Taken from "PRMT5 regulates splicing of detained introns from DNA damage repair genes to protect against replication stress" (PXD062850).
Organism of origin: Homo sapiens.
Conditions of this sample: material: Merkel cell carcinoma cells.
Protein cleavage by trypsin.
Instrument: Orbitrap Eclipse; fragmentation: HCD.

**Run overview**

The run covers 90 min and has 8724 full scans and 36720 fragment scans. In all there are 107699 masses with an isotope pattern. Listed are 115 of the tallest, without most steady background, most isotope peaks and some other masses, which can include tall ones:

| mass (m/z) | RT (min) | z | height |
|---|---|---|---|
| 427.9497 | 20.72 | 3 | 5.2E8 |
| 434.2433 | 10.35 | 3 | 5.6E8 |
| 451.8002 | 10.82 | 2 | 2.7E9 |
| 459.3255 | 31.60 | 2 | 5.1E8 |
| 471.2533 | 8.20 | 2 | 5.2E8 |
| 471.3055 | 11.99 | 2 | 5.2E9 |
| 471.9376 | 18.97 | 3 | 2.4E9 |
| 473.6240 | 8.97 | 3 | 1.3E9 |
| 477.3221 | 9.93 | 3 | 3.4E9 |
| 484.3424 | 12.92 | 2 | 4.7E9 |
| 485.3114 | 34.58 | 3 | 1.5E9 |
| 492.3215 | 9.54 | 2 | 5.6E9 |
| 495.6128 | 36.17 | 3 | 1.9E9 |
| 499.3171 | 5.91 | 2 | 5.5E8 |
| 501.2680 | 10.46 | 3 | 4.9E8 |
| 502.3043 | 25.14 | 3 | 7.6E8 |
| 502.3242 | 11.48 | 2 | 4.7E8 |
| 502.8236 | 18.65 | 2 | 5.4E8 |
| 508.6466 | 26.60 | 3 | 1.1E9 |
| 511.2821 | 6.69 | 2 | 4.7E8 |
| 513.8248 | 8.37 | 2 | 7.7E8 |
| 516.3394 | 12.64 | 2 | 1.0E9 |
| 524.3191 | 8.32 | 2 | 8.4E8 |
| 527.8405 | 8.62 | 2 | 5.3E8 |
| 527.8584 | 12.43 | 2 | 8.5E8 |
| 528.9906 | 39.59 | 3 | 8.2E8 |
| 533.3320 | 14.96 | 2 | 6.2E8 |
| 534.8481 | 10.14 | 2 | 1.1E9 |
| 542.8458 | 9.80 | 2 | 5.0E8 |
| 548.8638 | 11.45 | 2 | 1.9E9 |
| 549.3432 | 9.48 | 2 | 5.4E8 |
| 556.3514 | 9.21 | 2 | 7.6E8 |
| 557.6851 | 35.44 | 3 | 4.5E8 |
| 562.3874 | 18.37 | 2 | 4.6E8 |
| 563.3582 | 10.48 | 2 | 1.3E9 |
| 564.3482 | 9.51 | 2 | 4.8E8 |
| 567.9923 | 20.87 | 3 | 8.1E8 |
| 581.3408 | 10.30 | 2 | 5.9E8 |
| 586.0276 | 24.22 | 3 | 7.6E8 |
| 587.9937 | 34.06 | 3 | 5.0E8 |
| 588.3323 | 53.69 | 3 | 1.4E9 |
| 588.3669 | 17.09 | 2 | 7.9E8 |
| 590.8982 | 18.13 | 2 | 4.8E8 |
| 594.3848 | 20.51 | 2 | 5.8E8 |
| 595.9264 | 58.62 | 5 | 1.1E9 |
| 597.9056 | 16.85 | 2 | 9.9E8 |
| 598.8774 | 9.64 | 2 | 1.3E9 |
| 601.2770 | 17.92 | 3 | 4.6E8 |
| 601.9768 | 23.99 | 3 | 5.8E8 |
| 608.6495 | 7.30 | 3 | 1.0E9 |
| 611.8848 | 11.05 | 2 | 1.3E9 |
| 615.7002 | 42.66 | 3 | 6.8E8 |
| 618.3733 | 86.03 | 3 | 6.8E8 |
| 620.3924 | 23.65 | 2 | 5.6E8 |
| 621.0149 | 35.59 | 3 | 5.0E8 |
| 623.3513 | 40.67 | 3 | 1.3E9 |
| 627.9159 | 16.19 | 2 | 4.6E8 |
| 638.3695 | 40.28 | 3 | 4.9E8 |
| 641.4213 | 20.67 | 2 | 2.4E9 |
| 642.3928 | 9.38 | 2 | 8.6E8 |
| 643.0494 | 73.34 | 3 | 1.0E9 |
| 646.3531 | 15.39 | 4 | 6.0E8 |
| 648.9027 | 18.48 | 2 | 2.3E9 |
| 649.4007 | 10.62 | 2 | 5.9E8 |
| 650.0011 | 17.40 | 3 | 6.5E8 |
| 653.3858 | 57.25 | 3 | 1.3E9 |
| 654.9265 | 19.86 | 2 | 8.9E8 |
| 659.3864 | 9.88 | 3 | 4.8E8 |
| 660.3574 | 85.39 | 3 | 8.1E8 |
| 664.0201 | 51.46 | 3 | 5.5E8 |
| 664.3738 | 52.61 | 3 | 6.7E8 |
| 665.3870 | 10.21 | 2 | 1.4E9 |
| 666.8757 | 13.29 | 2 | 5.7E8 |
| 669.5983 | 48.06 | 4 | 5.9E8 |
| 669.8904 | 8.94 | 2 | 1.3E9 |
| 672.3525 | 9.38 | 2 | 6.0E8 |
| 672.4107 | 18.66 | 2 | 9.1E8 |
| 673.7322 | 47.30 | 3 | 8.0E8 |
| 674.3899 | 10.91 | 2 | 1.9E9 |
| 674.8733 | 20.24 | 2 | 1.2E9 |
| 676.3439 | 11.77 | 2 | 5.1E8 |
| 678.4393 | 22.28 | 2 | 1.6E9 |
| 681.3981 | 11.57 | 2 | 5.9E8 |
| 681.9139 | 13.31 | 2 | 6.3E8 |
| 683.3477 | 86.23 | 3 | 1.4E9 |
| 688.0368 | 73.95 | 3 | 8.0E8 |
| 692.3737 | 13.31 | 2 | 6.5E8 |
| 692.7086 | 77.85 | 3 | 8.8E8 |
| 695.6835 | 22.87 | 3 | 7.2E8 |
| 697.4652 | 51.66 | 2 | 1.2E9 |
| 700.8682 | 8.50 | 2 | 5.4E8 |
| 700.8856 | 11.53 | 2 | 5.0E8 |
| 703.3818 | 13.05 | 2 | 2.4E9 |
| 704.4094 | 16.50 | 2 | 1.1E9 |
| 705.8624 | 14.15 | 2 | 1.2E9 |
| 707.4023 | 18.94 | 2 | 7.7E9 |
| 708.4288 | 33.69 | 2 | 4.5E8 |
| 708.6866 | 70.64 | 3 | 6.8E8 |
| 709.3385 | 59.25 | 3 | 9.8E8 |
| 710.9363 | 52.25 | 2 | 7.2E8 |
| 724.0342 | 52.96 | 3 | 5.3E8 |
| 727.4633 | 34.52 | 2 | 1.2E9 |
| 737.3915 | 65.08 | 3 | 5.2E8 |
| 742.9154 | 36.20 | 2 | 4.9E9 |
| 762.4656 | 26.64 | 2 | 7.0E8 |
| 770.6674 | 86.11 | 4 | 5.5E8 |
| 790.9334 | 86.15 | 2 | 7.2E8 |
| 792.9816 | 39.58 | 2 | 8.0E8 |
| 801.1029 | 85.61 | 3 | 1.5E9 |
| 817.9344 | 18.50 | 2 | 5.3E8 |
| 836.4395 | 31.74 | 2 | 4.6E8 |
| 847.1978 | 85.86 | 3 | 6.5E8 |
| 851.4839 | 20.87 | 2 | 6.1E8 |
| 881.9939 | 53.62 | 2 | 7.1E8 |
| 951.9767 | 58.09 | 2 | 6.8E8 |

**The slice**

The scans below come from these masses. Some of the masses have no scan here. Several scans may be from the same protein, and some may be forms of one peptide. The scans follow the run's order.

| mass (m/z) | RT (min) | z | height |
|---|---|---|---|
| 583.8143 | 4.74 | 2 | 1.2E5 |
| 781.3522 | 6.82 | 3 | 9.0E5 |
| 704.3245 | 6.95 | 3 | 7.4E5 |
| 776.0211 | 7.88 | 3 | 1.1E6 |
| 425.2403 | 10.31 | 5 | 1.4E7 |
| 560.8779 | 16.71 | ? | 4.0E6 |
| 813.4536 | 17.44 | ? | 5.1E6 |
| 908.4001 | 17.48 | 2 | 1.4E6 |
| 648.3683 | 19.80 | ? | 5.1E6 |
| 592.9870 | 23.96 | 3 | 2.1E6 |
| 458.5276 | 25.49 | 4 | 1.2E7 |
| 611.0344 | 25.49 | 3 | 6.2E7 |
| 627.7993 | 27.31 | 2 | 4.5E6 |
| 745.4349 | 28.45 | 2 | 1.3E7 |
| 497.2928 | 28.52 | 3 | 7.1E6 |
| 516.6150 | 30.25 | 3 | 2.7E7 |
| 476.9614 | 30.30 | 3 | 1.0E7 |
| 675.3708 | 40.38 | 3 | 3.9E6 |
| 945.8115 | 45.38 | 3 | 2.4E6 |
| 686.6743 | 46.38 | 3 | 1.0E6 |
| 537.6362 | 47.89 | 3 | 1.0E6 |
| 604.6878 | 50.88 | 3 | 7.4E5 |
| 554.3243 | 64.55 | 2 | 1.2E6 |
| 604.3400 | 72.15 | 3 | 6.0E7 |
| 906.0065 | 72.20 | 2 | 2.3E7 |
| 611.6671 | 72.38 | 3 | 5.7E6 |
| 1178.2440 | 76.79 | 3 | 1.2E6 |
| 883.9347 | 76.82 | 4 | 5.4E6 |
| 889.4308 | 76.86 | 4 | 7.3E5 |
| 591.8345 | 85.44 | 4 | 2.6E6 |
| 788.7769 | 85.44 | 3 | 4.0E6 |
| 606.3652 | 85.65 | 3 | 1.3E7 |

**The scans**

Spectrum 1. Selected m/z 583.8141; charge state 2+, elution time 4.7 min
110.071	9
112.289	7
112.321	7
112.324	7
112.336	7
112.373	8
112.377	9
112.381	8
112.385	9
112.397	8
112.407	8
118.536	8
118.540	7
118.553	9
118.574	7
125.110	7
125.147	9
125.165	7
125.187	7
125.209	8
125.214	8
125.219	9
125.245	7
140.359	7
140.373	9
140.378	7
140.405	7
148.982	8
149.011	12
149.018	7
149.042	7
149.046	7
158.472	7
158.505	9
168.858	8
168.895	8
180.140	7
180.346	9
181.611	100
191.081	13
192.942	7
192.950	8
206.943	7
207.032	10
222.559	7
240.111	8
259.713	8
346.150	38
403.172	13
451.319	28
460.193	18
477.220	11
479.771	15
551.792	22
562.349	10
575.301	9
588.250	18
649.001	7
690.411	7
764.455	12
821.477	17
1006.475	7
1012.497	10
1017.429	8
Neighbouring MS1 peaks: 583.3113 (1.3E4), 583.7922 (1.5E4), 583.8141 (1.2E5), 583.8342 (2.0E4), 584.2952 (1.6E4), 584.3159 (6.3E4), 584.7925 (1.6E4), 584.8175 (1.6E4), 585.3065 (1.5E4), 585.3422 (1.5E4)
Top hit: [Acetyl]-MATGGQQK[TMTpro] (90%)
Source protein: Solute carrier family 25 member 33 (SLC25A33, Q9BSK2)
Peaks accounted for: b3 346.150; b4 403.172; y1 451.319; b5 460.193; y2-NH3 562.349; precursor-NH3++ 575.301; b6 588.250; y3-NH3 690.411; y4 764.455; y5 821.477

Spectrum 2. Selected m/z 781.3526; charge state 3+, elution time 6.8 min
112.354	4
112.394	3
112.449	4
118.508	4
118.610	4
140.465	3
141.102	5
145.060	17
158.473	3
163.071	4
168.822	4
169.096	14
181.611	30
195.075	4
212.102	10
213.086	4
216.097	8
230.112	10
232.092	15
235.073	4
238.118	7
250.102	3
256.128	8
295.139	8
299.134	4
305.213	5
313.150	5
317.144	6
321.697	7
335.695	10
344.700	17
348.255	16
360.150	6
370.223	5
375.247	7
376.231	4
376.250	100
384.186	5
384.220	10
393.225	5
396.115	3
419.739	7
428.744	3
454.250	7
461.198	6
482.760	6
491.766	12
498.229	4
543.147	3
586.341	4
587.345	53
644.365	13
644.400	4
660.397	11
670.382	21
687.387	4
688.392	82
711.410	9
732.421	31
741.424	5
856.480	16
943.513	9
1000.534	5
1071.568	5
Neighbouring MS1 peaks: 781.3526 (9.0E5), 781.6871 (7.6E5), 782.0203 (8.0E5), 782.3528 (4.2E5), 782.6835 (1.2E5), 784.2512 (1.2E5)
Top hit: [TMTpro]-APNTPASGANGDGSM[Oxidation]SQTQSGS (90%)
Source protein: Protease 1 (P15636, Achromobacter lyticus), a common contaminant
Peaks accounted for: internal-PA-CO 141.102; y2-H2O 145.060; y2 163.071; internal-PA 169.096; internal-PN 212.102; internal-NT 216.097; internal-QT 230.112; y3-H2O 232.092; internal-SM[Oxidation] 235.073; internal-PAS-H2O 238.118; y3 250.102; internal-PAS 256.128; internal-PNT-H2O 295.139; internal-SQT-H2O 299.134; cleaved tag 305.213; internal-PNT 313.150; internal-SQT 317.144; a1 348.255; y4-H2O 360.150; b1 376.250; internal-NTPA 384.186; y5-H2O 461.198; internal-PASGAN 498.229; b3 587.345; a4 660.397; b4-H2O 670.382; b4 688.392; b6 856.480; b7 943.513; b8 1000.534; b9 1071.568

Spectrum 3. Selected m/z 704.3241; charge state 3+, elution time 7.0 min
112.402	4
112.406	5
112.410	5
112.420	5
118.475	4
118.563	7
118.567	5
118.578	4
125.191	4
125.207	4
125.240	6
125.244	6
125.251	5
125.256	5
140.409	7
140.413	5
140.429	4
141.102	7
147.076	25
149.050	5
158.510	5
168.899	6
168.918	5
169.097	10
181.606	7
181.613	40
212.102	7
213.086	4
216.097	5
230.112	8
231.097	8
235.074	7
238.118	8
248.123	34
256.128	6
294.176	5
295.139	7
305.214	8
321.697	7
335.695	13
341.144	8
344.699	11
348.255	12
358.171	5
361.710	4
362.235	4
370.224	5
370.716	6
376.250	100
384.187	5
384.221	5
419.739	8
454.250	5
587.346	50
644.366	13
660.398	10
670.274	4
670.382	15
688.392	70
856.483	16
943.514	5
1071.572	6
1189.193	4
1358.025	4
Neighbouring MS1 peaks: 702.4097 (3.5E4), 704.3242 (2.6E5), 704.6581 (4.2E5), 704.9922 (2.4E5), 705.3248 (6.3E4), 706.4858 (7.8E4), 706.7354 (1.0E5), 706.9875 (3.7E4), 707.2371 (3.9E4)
Relative to scan 2, this peptide measures about 231.09 Da lighter. Recurring here: that scan's b1, b3, b4, b6, b7 and b9.
Top hit: [TMTpro]-APNTPASGANGDGSM[Oxidation]SQTQ (90%)
Source protein: Protease 1 (P15636, Achromobacter lyticus), a common contaminant
Peaks accounted for: internal-PA-CO 141.102; y1 147.076; internal-PA 169.097; internal-PN 212.102; internal-NT 216.097; y2-H2O 230.112; y2-NH3 231.097; internal-SM[Oxidation] 235.074; internal-PAS-H2O 238.118; y2 248.123; internal-PAS 256.128; cleaved tag 305.214; a1 348.255; y3-H2O 358.171; b1 376.250; internal-NTPA 384.187; b3 587.346; a4 660.398; b4-H2O 670.382; b4 688.392; b6 856.483; b7 943.514; b9 1071.572

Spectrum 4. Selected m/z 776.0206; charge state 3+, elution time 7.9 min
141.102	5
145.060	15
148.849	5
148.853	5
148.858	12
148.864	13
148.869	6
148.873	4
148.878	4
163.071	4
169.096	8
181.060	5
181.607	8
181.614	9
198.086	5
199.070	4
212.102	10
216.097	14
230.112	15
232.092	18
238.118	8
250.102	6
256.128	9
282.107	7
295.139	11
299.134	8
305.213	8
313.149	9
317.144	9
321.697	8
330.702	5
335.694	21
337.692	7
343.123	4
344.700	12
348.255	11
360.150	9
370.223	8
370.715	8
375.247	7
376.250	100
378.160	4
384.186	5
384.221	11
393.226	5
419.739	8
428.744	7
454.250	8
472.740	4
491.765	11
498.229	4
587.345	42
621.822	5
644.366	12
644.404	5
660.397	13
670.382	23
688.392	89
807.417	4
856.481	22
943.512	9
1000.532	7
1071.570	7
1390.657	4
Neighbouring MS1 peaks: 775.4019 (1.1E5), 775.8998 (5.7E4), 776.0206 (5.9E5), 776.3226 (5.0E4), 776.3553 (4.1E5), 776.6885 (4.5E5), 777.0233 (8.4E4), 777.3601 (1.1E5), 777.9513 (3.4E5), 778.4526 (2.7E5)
Against scan 2, the neutral mass is about 16.00 Da lighter. Recurring here: that scan's b3, b4, b6, b7, b8, b9, y2 and y3.
Top hit: [TMTpro]-APNTPASGANGDGSMSQTQSGS (90%)
Source protein: Protease 1 (P15636, Achromobacter lyticus), a common contaminant
Peaks accounted for: internal-PA-CO 141.102; y2-H2O 145.060; y2 163.071; internal-PA 169.096; internal-NT-H2O 198.086; internal-PN 212.102; internal-NT 216.097; internal-QT 230.112; y3-H2O 232.092; internal-PAS-H2O 238.118; y3 250.102; internal-PAS 256.128; internal-PNT-H2O 295.139; internal-SQT-H2O 299.134; cleaved tag 305.213; internal-PNT 313.149; internal-SQT 317.144; a1 348.255; y4-H2O 360.150; b1 376.250; y4 378.160; internal-NTPA 384.186; internal-PASGAN 498.229; b3 587.345; a4 660.397; b4-H2O 670.382; b4 688.392; b6 856.481; b7 943.512; b8 1000.532; b9 1071.570

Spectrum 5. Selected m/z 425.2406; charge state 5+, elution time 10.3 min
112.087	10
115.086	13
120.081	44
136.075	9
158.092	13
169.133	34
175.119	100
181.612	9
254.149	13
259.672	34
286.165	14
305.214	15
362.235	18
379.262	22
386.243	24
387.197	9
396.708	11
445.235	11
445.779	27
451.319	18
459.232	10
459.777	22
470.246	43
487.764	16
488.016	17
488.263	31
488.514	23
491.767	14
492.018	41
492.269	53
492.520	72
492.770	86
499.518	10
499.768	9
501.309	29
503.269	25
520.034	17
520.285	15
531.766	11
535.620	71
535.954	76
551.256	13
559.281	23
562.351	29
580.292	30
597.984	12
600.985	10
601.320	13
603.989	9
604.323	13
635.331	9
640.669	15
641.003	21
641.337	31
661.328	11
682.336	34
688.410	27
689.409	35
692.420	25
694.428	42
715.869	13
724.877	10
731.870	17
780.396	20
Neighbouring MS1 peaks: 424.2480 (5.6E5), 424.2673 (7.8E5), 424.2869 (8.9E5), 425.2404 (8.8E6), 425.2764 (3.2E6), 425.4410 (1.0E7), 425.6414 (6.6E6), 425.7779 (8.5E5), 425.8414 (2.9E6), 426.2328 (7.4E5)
Top hit: no peptide assigned

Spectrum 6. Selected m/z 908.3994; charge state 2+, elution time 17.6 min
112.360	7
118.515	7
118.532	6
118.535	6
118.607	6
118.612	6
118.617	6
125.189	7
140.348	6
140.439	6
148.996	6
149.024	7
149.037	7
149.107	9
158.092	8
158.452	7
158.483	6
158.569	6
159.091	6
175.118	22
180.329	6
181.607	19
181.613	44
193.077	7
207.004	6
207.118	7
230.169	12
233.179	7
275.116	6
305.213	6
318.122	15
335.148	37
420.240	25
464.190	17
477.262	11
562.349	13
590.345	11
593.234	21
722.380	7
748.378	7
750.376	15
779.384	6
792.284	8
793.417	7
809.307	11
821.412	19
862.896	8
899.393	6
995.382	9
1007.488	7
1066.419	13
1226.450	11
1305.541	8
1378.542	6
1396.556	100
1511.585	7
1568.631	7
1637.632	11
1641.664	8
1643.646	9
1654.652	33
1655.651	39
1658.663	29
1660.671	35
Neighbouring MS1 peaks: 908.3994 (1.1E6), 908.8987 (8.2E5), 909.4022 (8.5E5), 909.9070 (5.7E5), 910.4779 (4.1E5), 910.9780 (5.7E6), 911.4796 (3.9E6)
Top hit: [TMTpro]-DGLC[Carbamidomethyl]AWSEEEC[Carbamidomethyl]R (99%)
Source protein: Mesoderm induction early response protein 2 (MIER2, Q8N344)
Peaks accounted for: y1-NH3 158.092; immonium W 159.091; y1 175.118; cleaved tag 305.213; y2-NH3 318.122; y2 335.148; b1 420.240; y3 464.190; b2 477.262; a3 562.349; b3 590.345; y4 593.234; a4 722.380; b4 750.376; y6-NH3 792.284; a5 793.417; y6 809.307; b5 821.412; precursor-H2O++ 899.393; y7 995.382; b6 1007.488; y8 1066.419; y9 1226.450; y11-H2O 1378.542; y11 1396.556; b11 1641.664

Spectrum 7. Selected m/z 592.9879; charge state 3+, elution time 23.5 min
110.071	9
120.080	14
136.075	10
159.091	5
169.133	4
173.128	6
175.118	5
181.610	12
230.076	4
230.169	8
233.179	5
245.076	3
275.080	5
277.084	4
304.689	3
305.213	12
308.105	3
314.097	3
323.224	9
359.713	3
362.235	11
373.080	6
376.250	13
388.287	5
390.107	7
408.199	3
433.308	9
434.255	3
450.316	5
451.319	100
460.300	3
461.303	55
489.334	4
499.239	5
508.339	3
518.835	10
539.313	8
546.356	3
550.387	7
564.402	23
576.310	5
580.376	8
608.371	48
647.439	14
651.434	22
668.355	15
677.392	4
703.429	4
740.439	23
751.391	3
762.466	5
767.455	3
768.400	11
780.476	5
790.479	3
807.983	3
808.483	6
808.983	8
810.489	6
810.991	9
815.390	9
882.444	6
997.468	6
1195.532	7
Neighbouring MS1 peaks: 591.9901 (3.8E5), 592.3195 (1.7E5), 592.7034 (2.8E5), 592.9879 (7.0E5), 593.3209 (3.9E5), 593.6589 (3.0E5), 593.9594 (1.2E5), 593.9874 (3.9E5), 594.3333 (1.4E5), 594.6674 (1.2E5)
Top hit: [TMTpro]-GVFC[Carbamidomethyl]NDESIK[TMTpro] (99%)
Source protein: Phospholipid phosphatase 1 (PLPP1, O14494)
Peaks accounted for: immonium F 120.080; internal-ND 230.076; internal-DE 245.076; internal-C[Carbamidomethyl]N 275.080; cleaved tag 305.213; internal-FC[Carbamidomethyl] 308.105; b1 362.235; internal-C[Carbamidomethyl]ND 390.107; a2 433.308; y1 451.319; b2 461.303; y2 564.402; a3 580.376; b3 608.371; y3 651.434; y4-H2O 762.466; b4 768.400; y4 780.476; b5 882.444; b6 997.468; b8-H2O 1195.532

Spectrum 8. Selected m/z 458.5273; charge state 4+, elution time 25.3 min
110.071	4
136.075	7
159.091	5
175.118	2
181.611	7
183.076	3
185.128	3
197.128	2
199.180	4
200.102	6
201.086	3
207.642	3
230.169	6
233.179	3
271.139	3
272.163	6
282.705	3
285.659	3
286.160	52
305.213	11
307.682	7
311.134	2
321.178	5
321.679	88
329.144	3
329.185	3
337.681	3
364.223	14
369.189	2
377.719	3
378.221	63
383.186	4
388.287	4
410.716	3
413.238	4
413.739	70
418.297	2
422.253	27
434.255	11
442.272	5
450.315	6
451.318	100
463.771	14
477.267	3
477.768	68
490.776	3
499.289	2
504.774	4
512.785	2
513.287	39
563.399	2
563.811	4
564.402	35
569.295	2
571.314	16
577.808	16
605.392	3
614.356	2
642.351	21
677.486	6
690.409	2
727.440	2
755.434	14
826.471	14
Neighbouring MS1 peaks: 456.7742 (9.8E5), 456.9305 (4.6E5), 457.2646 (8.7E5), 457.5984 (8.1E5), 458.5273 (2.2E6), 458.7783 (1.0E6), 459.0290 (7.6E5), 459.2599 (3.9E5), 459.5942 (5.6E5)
Top hit: [TMTpro]-EHALAQAELLK[TMTpro] (99%)
Source protein: Secretory carrier-associated membrane protein 1 (SCAMP1, O15126)
Peaks accounted for: immonium H 110.071; internal-AE-H2O 183.076; internal-AL 185.128; internal-AQ 200.102; internal-AE 201.086; internal-AQA 271.139; y2++ 282.705; b2++ 286.160; cleaved tag 305.213; internal-QAE-H2O 311.134; b3++ 321.679; internal-QAE 329.144; b4++ 378.221; b5++ 413.739; b1 434.255; y1 451.318; b6++ 477.768; b7-NH3++ 504.774; b7++ 513.287; y2 564.402; b8-NH3++ 569.295; b2 571.314; b8++ 577.808; a3 614.356; b3 642.351; y3 677.486; a4 727.440; b4 755.434; b5 826.471

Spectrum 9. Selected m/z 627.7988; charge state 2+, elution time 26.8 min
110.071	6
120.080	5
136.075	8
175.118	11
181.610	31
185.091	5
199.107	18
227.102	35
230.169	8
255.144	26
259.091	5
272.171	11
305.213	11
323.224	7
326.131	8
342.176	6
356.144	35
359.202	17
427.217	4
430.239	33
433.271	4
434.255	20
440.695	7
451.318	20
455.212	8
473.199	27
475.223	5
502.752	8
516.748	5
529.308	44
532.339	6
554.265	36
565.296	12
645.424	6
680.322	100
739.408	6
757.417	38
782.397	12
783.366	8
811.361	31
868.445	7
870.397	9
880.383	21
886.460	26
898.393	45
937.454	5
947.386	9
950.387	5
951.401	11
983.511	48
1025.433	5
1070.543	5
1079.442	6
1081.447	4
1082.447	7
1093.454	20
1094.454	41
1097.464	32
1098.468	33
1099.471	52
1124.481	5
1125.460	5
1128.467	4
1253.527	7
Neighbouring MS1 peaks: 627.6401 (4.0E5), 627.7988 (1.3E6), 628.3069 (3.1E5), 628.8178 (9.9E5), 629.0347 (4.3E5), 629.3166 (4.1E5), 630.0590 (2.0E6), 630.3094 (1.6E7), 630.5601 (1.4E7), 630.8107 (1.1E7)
Top hit: none found

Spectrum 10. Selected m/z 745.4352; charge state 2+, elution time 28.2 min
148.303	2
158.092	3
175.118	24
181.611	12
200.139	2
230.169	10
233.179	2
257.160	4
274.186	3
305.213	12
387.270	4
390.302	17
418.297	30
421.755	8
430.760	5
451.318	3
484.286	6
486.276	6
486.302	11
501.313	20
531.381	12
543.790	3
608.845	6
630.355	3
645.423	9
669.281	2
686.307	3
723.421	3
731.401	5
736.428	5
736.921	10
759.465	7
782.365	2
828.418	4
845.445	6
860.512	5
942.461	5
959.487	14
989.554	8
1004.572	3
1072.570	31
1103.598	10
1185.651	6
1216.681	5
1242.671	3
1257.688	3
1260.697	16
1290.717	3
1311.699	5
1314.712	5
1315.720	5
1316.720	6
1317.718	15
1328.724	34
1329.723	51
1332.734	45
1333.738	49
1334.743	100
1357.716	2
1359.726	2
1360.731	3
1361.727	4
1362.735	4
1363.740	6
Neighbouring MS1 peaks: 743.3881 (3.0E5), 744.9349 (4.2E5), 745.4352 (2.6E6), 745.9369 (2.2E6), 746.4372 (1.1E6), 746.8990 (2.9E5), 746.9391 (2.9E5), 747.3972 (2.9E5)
Top hit: [TMTpro]-IINNTENLVR (99%)
Source protein: Phosphoserine aminotransferase (PSAT1, Q9Y617)
Peaks accounted for: y1-NH3 158.092; y1 175.118; y2-NH3 257.160; y2 274.186; cleaved tag 305.213; y3 387.270; a1 390.302; b1 418.297; y4-NH3 484.286; y4 501.313; b2 531.381; y5 630.355; b3 645.423; y6 731.401; precursor-H2O++ 736.428; precursor-NH3++ 736.921; b4 759.465; y7-NH3 828.418; y7 845.445; b5 860.512; y8-NH3 942.461; y8 959.487; b6 989.554; y9 1072.570; b7 1103.598; b8 1216.681

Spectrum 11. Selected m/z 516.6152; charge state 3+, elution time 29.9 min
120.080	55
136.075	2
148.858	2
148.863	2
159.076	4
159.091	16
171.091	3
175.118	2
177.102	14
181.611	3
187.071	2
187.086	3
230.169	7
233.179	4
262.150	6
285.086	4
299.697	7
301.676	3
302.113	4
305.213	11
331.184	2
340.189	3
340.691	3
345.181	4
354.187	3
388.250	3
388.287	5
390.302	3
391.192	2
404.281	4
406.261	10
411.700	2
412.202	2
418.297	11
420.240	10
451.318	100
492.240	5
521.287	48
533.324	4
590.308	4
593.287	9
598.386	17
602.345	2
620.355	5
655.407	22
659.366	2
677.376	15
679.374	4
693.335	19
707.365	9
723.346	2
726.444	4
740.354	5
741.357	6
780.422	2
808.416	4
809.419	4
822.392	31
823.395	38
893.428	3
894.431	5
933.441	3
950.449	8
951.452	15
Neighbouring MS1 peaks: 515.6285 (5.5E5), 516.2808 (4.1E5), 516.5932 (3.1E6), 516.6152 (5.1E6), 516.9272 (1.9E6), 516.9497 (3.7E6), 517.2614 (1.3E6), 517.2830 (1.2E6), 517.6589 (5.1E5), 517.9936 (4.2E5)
Top hit: [TMTpro]-TDWDAGFK[TMTpro] (99%)
Source protein: Nuclear cap-binding protein subunit 2 (NCBP2, P52298)
Peaks accounted for: immonium F 120.080; internal-DA-CO 159.076; immonium W 159.091; internal-DA 187.071; y2++ 299.697; internal-DW 302.113; cleaved tag 305.213; b1 406.261; y1 451.318; b2 521.287; y2 598.386; y3 655.407; a3 679.374; b3 707.365; y4 726.444; b4 822.392; b5 893.428; b6 950.449

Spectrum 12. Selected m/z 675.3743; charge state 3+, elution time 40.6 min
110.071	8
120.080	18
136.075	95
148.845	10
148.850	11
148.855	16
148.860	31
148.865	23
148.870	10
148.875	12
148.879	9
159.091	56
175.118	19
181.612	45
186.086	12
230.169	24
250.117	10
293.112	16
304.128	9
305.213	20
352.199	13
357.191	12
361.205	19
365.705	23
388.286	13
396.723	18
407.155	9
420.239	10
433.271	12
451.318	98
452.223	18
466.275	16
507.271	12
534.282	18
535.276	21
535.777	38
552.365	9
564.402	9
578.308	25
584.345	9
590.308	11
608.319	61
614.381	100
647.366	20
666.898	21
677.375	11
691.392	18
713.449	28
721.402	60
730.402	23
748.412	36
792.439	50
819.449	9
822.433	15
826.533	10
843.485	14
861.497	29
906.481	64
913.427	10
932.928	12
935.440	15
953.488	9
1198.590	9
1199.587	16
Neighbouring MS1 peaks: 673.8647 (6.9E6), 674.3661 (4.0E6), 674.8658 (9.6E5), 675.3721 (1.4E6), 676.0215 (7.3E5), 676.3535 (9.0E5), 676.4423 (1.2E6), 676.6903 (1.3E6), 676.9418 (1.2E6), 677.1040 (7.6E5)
Top hit: [TMTpro]-SDTIANYELVYK[TMTpro] (99%)
Source protein: Receptor-type tyrosine-protein phosphatase delta (PTPRD, P23468)
Peaks accounted for: immonium Y 136.075; cleaved tag 305.213; internal-NYE 407.155; y1 451.318; b2 507.271; b3-H2O 590.308; b3 608.319; y2 614.381; y3 713.449; b4 721.402; b5 792.439; y4 826.533; b6 906.481; b8 1198.590

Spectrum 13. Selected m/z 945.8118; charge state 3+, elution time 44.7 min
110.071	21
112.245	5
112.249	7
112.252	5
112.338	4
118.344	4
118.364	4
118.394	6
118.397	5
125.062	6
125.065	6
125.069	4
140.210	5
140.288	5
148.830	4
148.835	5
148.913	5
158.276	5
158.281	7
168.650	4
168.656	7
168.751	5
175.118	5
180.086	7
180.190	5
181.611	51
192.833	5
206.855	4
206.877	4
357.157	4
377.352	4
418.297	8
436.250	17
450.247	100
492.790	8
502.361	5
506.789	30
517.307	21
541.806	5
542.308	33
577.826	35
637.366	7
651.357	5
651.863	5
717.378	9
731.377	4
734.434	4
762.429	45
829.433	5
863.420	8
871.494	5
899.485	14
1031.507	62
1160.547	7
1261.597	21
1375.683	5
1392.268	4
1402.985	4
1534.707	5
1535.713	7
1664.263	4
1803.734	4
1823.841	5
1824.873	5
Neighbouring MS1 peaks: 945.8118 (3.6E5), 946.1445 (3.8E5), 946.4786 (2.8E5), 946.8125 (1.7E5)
Top hit: [TMTpro]-LASGEHIAAFC[Carbamidomethyl]LTEPASGSDAASIR (99%)
Source protein: Complex I assembly factor ACAD9, mitochondrial (ACAD9, Q9H845)
Peaks accounted for: immonium H 110.071; y1 175.118; b1 418.297; b6++ 450.247; b7++ 506.789; y5 517.307; b8++ 542.308; b9++ 577.826; b10++ 651.357; b10++ iso1 651.863; b11++ 731.377; a5 734.434; b5 762.429; b13-H2O++ 829.433; y9 863.420; a6 871.494; b6 899.485; y11 1031.507; y12 1160.547; y13 1261.597; y15 1534.707; y15 iso1 1535.713; y18 1823.841

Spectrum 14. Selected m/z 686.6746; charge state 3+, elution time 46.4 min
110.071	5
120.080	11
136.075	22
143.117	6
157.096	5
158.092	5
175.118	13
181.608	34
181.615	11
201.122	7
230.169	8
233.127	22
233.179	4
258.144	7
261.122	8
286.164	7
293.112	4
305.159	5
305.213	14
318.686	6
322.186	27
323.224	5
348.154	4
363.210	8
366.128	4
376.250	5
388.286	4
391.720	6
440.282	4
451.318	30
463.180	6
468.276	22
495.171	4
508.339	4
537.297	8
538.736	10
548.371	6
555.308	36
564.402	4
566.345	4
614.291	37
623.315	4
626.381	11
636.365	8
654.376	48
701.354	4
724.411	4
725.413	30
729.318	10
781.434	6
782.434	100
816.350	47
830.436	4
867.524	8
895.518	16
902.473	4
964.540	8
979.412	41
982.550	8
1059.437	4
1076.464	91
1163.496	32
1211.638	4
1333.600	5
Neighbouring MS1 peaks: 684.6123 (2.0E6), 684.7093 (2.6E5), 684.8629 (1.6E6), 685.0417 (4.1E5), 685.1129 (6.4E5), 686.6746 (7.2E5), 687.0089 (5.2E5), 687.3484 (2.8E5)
Top hit: [TMTpro]-YSVAGLSPYSDYEFR (99%)
Source protein: Receptor-type tyrosine-protein phosphatase delta (PTPRD, P23468)
Peaks accounted for: immonium F 120.080; immonium Y 136.075; y1-NH3 158.092; y1 175.118; internal-LS 201.122; internal-PY-CO 233.127; internal-SVA 258.144; internal-PY 261.122; internal-YE 293.112; y2-NH3 305.159; cleaved tag 305.213; y2 322.186; internal-SPY 348.154; internal-YSD 366.128; a1 440.282; internal-PYSD 463.180; b1 468.276; internal-SDYE 495.171; b2-H2O 537.297; y8++ 538.736; b2 555.308; y4 614.291; a3 626.381; b3-H2O 636.365; b3 654.376; b4 725.413; y5 729.318; b5 782.434; y6 816.350; a6 867.524; b6 895.518; b7-H2O 964.540; y7 979.412; b7 982.550; y8-NH3 1059.437; y8 1076.464; y9 1163.496; y11 1333.600

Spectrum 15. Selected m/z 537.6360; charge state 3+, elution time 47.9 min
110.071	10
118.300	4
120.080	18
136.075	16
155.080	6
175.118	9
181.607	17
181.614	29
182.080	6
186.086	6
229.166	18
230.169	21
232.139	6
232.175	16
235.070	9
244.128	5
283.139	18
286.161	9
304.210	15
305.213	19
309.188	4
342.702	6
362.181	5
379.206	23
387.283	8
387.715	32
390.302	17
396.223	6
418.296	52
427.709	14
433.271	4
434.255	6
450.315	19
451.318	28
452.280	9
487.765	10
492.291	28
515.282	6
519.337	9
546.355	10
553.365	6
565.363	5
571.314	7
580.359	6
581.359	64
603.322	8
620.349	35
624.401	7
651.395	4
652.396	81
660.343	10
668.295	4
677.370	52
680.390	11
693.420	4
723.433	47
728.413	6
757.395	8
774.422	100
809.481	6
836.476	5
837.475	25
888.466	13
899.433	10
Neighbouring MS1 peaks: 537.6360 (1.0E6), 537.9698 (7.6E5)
Top hit: [TMTpro]-LYAANPGQLFGR (99%)
Source protein: Tudor-interacting repair regulator protein (NUDT16L1, Q9BRJ7)
Peaks accounted for: immonium F 120.080; immonium Y 136.075; internal-PG 155.080; y1 175.118; internal-AN 186.086; y2 232.139; internal-ANP 283.139; cleaved tag 305.213; y3-NH3 362.181; y3 379.206; y7++ 387.715; a1 390.302; internal-PGQL 396.223; b1 418.296; y4 492.291; a2 553.365; b2 581.359; y5-NH3 603.322; y5 620.349; a3 624.401; b3 652.396; y6-NH3 660.343; y6 677.370; b4 723.433; y7-NH3 757.395; y7 774.422; a5 809.481; b5 837.475; y8 888.466

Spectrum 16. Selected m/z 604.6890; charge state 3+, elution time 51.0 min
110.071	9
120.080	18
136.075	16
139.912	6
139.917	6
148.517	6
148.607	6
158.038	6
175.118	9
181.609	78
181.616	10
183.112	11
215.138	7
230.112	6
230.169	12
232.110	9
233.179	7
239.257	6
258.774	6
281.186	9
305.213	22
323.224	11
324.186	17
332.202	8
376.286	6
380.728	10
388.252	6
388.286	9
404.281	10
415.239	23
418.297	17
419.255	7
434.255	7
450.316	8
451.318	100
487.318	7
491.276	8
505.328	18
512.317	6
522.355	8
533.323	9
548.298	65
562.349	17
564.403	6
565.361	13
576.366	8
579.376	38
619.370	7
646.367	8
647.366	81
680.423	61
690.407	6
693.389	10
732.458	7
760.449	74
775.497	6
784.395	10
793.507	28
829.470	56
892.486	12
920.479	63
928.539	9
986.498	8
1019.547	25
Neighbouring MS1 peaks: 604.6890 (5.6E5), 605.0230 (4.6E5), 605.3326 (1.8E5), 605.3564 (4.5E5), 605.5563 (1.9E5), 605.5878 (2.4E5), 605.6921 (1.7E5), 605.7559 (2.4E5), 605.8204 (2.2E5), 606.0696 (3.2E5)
Top hit: [TMTpro]-NEVLC[Carbamidomethyl]VLTQK[TMTpro] (99%)
Source protein: Gasdermin-E (GSDME, O60443)
Peaks accounted for: internal-LT 215.138; internal-TQ 230.112; cleaved tag 305.213; y3-NH3++ 332.202; y4-H2O++ 388.252; b1 419.255; y1 451.318; b2 548.298; y2-NH3 562.349; y2 579.376; a3 619.370; b3 647.366; y3 680.423; a4 732.458; b4 760.449; y4-H2O 775.497; y4 793.507; a5 892.486; b5 920.479; b6 1019.547

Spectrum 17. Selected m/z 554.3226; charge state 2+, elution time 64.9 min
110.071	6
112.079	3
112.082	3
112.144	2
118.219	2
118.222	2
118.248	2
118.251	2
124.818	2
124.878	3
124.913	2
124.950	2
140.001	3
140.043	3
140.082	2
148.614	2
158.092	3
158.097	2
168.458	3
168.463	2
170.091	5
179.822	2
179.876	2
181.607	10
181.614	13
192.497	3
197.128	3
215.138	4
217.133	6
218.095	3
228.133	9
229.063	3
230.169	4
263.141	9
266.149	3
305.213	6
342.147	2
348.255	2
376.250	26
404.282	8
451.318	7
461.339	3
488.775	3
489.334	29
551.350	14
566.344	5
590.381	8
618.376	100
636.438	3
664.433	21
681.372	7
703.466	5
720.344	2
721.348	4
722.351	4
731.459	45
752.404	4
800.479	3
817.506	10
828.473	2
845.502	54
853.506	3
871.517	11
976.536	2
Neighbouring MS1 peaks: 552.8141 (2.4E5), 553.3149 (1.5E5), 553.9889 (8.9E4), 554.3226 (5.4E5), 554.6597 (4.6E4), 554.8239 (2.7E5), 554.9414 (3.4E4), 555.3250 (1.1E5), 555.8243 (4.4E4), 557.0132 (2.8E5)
Top hit: [TMTpro]-ALELNML (98%)
Source protein: Phosphoserine aminotransferase (PSAT1, Q9Y617)
Peaks accounted for: internal-LN 228.133; y2 263.141; cleaved tag 305.213; a1 348.255; b1 376.250; a2 461.339; b2 489.334; a3 590.381; b3 618.376; a4 703.466; b4 731.459; a5 817.506; b5-NH3 828.473; b5 845.502; b6 976.536

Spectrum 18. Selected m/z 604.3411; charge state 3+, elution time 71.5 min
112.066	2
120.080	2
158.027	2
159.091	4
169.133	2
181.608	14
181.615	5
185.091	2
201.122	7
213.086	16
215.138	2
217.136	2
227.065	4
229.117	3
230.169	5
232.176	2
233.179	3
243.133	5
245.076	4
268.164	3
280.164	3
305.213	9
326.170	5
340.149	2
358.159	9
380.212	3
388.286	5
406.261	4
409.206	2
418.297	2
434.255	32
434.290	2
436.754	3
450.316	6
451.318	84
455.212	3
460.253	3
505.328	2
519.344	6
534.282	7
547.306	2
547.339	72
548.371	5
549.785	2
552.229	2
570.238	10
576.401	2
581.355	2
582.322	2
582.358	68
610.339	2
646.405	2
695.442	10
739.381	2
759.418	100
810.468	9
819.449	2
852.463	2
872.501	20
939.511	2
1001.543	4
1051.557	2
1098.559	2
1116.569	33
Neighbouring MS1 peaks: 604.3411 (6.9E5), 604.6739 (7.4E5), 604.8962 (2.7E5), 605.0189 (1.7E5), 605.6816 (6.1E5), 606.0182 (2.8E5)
Top hit: [TMTpro]-ELPDLEDLMK[TMTpro] (99%)
Source protein: Glyoxalase domain-containing protein 4 (GLOD4, Q9HC38)
Peaks accounted for: internal-PD-CO 185.091; internal-DL-CO 201.122; internal-PD 213.086; internal-LE-CO 215.138; internal-ED-H2O 227.065; internal-DL 229.117; internal-LE 243.133; internal-ED 245.076; cleaved tag 305.213; internal-LPD 326.170; internal-DLE-H2O 340.149; internal-DLE 358.159; a1 406.261; b1 434.255; y1-NH3 434.290; y1 451.318; internal-PDLE 455.212; a2 519.344; b2 547.339; internal-PDLED 570.238; y2 582.358; y3 695.442; b4 759.418; y4 810.468; b5 872.501; y5 939.511; b6 1001.543; b7-H2O 1098.559; b7 1116.569

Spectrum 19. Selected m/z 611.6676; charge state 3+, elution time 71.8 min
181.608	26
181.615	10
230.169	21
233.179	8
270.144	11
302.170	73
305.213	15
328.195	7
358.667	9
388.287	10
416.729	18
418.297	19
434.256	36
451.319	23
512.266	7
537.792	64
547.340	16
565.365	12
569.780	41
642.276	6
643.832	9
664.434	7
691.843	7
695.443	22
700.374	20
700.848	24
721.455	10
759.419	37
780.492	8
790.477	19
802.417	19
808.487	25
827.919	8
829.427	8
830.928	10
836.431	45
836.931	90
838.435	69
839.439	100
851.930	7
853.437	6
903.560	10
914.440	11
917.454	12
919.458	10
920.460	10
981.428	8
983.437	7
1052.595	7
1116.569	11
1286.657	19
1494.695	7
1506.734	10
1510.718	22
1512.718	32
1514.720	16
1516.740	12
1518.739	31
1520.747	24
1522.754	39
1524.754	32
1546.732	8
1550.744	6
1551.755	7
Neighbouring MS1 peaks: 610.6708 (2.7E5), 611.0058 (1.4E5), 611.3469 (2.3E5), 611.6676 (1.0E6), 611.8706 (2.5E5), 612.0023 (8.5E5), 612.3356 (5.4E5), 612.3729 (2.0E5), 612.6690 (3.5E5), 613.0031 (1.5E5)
Against scan 18, this peptide measures about 21.98 Da heavier. The peaks in common include scan 18's b1, b2, b4, y1 and y3.
Top hit: [TMTpro]-ELPDLEDLMK[TMTpro] + a sodium ion in place of a proton (+21.982 Da) (site open) (90%)
Source protein: Glyoxalase domain-containing protein 4 (GLOD4, Q9HC38)
Peaks accounted for: cleaved tag 305.213; y4++ 416.729; b1 434.256; y1 451.319; y6++ 537.792; b2 547.340; y8++ 643.832; y3 695.443; y9++ 700.374; b4 759.419; y8 1286.657

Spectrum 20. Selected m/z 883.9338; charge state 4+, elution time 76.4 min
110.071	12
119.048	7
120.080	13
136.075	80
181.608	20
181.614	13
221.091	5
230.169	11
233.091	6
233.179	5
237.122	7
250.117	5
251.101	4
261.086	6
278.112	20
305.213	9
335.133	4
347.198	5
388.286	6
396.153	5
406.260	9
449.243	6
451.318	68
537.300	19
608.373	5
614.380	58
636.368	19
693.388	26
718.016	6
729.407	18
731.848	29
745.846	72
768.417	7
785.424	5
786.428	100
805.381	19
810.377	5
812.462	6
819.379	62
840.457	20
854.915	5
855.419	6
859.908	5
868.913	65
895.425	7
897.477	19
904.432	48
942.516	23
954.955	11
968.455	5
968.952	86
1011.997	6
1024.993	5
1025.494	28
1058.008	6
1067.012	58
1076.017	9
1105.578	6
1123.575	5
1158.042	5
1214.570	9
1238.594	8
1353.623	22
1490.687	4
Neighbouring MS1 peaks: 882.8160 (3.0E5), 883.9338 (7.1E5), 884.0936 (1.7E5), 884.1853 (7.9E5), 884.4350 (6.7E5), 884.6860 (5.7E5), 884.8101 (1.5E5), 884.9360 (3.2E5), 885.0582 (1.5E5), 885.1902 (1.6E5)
Top hit: [TMTpro]-TMVGFGPEDDHFVAELTYNYGVGDYK[TMTpro] (99%)
Source protein: Glyoxalase domain-containing protein 4 (GLOD4, Q9HC38)
Peaks accounted for: immonium H 110.071; immonium F 120.080; immonium Y 136.075; internal-YG 221.091; internal-YN-CO 250.117; internal-YN 278.112; cleaved tag 305.213; internal-NYG 335.133; b1 406.260; y1 451.318; b2 537.300; a3 608.373; y2 614.380; b3 636.368; b4 693.388; y3 729.407; b11++ 745.846; y4-H2O 768.417; y4 786.428; b12-H2O++ 810.377; a5 812.462; b12++ 819.379; b5 840.457; y12-NH3++ 854.915; y12-NH3++ iso1 855.419; b13-H2O++ 859.908; b13++ 868.913; b14-H2O++ 895.425; b6 897.477; b14++ 904.432; y6 942.516; b15++ 968.952; b16++ 1025.494; b17-H2O++ 1067.012; b17++ 1076.017; y7 1105.578; b8 1123.575; b19++ 1214.570; b9 1238.594; b10 1353.623; b11 1490.687

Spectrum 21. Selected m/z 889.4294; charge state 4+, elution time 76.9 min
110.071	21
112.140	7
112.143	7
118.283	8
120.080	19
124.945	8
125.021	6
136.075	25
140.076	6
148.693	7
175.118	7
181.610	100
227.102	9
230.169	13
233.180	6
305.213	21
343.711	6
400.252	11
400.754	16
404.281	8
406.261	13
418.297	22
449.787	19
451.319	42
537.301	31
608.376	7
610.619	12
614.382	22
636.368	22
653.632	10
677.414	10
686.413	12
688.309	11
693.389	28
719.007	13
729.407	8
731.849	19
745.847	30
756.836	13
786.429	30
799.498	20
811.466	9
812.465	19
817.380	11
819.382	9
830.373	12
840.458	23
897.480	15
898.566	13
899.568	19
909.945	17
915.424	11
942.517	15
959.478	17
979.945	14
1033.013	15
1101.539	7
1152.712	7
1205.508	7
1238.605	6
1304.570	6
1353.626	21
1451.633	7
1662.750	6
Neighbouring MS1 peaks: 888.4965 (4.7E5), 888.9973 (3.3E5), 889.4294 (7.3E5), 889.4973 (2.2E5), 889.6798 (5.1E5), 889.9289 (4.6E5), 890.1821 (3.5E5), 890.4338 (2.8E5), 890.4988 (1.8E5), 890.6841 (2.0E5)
Relative to scan 20, the neutral mass is about 21.98 Da heavier. Shared peaks include scan 20's b10, b11++, b12++, y1, y2, y3, y4 and y6. Moved by the same mass, divided by the ion's charge: that scan's b15++ to 979.945.
Top hit: [TMTpro]-TMVGFGPEDDHFVAELTYNYGVGDYK[TMTpro] with a sodium ion in place of a proton (+21.982 Da); the site is not settled (90%)
Source protein: Glyoxalase domain-containing protein 4 (GLOD4, Q9HC38)
Peaks accounted for: immonium H 110.071; immonium F 120.080; immonium Y 136.075; internal-PE 227.102; cleaved tag 305.213; b1 406.261; y1 451.319; b2 537.301; a3 608.376; y2 614.382; b3 636.368; b4 693.389; y3 729.407; b11++ 745.847; y4 786.429; a5 812.465; b12++ 819.382; b5 840.458; b6 897.480; y13++ 909.945; y6 942.517; y14++ 959.478; b15++ 979.945; y15++ 1033.013; y16++ 1101.539; b9 1238.605; b10 1353.626

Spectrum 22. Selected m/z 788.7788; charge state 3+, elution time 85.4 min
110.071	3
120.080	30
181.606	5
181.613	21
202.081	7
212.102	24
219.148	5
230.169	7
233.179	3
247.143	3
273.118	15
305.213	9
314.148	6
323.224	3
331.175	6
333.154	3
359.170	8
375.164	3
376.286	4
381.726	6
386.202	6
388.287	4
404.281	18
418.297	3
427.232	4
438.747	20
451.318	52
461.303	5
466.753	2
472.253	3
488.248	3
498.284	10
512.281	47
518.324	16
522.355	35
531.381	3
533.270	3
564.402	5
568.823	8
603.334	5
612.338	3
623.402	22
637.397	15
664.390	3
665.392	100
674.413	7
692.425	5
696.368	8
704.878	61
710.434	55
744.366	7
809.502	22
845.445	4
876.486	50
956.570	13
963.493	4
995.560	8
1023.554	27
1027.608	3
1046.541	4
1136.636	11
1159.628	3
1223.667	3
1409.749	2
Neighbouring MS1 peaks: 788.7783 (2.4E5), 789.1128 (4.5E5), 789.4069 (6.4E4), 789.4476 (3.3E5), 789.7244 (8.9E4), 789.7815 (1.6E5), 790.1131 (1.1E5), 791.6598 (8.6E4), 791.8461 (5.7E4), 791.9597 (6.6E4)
Top hit: [TMTpro]-VGGFPNFLSNAFVSTAK[TMTpro] (99%)
Source protein: Tudor-interacting repair regulator protein (NUDT16L1, Q9BRJ7)
Peaks accounted for: immonium F 120.080; internal-SN 202.081; internal-PN 212.102; internal-FV-CO 219.148; internal-FV 247.143; internal-SNA 273.118; cleaved tag 305.213; internal-NAF 333.154; internal-FPN 359.170; a1 376.286; internal-LSNA 386.202; b1 404.281; y1 451.318; b2 461.303; internal-PNFL 472.253; b3 518.324; y2 522.355; y3 623.402; a4 637.397; b4 665.392; y4-H2O 692.425; y4 710.434; y5 809.502; b6 876.486; y6 956.570; a7 995.560; b7 1023.554; y7 1027.608; b8 1136.636; b9 1223.667

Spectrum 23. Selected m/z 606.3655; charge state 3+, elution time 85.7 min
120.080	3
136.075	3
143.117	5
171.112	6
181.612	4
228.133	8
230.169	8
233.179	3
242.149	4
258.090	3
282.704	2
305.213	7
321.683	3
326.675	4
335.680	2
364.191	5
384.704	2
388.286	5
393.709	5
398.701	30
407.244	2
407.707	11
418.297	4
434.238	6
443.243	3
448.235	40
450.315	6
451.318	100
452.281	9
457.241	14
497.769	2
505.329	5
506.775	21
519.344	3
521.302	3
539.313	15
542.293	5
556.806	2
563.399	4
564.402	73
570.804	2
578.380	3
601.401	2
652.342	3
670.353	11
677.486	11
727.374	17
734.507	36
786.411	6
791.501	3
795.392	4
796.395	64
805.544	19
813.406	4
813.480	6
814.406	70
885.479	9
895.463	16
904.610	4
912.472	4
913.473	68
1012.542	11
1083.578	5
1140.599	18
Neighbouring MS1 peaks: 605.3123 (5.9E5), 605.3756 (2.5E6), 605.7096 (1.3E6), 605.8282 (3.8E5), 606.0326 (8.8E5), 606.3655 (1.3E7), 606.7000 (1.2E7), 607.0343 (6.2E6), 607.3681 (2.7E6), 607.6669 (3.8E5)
Top hit: [TMTpro]-FSMGSVVAGLLK[TMTpro] (99%)
Source protein: Complex I assembly factor ACAD9, mitochondrial (ACAD9, Q9H845)
Peaks accounted for: immonium F 120.080; internal-VA-CO 143.117; internal-VA 171.112; internal-VAG 228.133; internal-AGL 242.149; y2++ 282.704; cleaved tag 305.213; y1 451.318; b1 452.281; b2-H2O 521.302; b2 539.313; y2 564.402; b3-H2O 652.342; b3 670.353; y3 677.486; b4 727.374; y4 734.507; a5 786.411; b5-H2O 796.395; y5 805.544; b5 814.406; a6 885.479; b6-H2O 895.463; y6 904.610; b6 913.473; b7 1012.542; b8 1083.578; b9 1140.599

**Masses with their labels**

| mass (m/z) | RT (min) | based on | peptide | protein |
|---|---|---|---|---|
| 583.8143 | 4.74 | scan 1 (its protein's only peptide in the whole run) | [Acetyl]-MATGGQQK[TMTpro] | SLC25A33 (rests on one peptide) |
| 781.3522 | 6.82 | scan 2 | [TMTpro]-APNTPASGANGDGSM[Oxidation]SQTQSGS | Protease 1 (P15636) of Achromobacter lyticus, a contaminant |
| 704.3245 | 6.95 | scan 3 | [TMTpro]-APNTPASGANGDGSM[Oxidation]SQTQ | Protease 1 (P15636) of Achromobacter lyticus, a contaminant |
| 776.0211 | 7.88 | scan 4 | [TMTpro]-APNTPASGANGDGSMSQTQSGS | Protease 1 (P15636) of Achromobacter lyticus, a contaminant |
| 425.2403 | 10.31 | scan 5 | unassigned | - |
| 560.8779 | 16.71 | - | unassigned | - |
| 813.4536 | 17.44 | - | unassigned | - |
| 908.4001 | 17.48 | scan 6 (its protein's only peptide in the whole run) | [TMTpro]-DGLC[Carbamidomethyl]AWSEEEC[Carbamidomethyl]R | MIER2 (rests on one peptide) |
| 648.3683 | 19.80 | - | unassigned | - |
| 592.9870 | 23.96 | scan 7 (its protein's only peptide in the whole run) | [TMTpro]-GVFC[Carbamidomethyl]NDESIK[TMTpro] | PLPP1 (rests on one peptide) |
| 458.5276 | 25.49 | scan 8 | [TMTpro]-EHALAQAELLK[TMTpro] | SCAMP1 |
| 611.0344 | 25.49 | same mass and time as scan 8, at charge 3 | [TMTpro]-EHALAQAELLK[TMTpro] | SCAMP1 |
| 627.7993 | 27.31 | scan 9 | unassigned | - |
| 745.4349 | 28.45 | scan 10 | [TMTpro]-IINNTENLVR | PSAT1 |
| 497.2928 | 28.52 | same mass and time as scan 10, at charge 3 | [TMTpro]-IINNTENLVR | PSAT1 |
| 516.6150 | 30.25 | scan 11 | [TMTpro]-TDWDAGFK[TMTpro] | NCBP2 |
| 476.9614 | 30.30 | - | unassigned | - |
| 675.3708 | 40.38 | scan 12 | [TMTpro]-SDTIANYELVYK[TMTpro] | PTPRD |
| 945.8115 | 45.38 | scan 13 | [TMTpro]-LASGEHIAAFC[Carbamidomethyl]LTEPASGSDAASIR | ACAD9 |
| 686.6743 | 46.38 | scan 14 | [TMTpro]-YSVAGLSPYSDYEFR | PTPRD |
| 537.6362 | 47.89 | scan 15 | [TMTpro]-LYAANPGQLFGR | NUDT16L1 |
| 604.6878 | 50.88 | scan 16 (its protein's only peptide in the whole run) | [TMTpro]-NEVLC[Carbamidomethyl]VLTQK[TMTpro] | GSDME (rests on one peptide) |
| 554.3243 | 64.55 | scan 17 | [TMTpro]-ALELNML | PSAT1 |
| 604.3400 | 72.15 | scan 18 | [TMTpro]-ELPDLEDLMK[TMTpro] | GLOD4 |
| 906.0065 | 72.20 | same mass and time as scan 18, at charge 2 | [TMTpro]-ELPDLEDLMK[TMTpro] | GLOD4 |
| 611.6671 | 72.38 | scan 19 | [TMTpro]-ELPDLEDLMK[TMTpro] and a sodium ion in place of a proton (+21.982 Da), position not fixed by the fragments | GLOD4 |
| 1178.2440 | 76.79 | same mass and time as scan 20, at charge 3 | [TMTpro]-TMVGFGPEDDHFVAELTYNYGVGDYK[TMTpro] | GLOD4 |
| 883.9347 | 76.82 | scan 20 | [TMTpro]-TMVGFGPEDDHFVAELTYNYGVGDYK[TMTpro] | GLOD4 |
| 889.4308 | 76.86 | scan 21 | [TMTpro]-TMVGFGPEDDHFVAELTYNYGVGDYK[TMTpro] and a sodium ion in place of a proton (+21.982 Da), position not fixed by the fragments | GLOD4 |
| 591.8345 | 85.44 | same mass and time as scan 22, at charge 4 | [TMTpro]-VGGFPNFLSNAFVSTAK[TMTpro] | NUDT16L1 |
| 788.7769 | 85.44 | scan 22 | [TMTpro]-VGGFPNFLSNAFVSTAK[TMTpro] | NUDT16L1 |
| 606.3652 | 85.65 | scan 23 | [TMTpro]-FSMGSVVAGLLK[TMTpro] | ACAD9 |

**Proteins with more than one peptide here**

- Scans 2, 3 and 4: 2 peptides of Protease 1 (P15636, Achromobacter lyticus), a common contaminant. These scans cover residues 287-308 of its 653 residues.
- Scans 10 and 17: 2 peptides of Phosphoserine aminotransferase (PSAT1, Q9Y617). These scans cover residues 52-61 and 324-330 of its 370 residues.
- Scans 12 and 14: 2 peptides of Receptor-type tyrosine-protein phosphatase delta (PTPRD, P23468). These scans cover residues 378-392 and 541-552 of its 1912 residues.
- Scans 13 and 23: 2 peptides of Complex I assembly factor ACAD9, mitochondrial (ACAD9, Q9H845). These scans cover residues 169-193 and 305-316 of its 621 residues.
- Scans 15 and 22: 2 peptides of Tudor-interacting repair regulator protein (NUDT16L1, Q9BRJ7). These scans cover residues 32-43 and 154-170 of its 211 residues.
- Scans 18, 19, 20 and 21: 2 peptides of Glyoxalase domain-containing protein 4 (GLOD4, Q9HC38). These scans cover residues 71-96 and 225-234 of its 313 residues.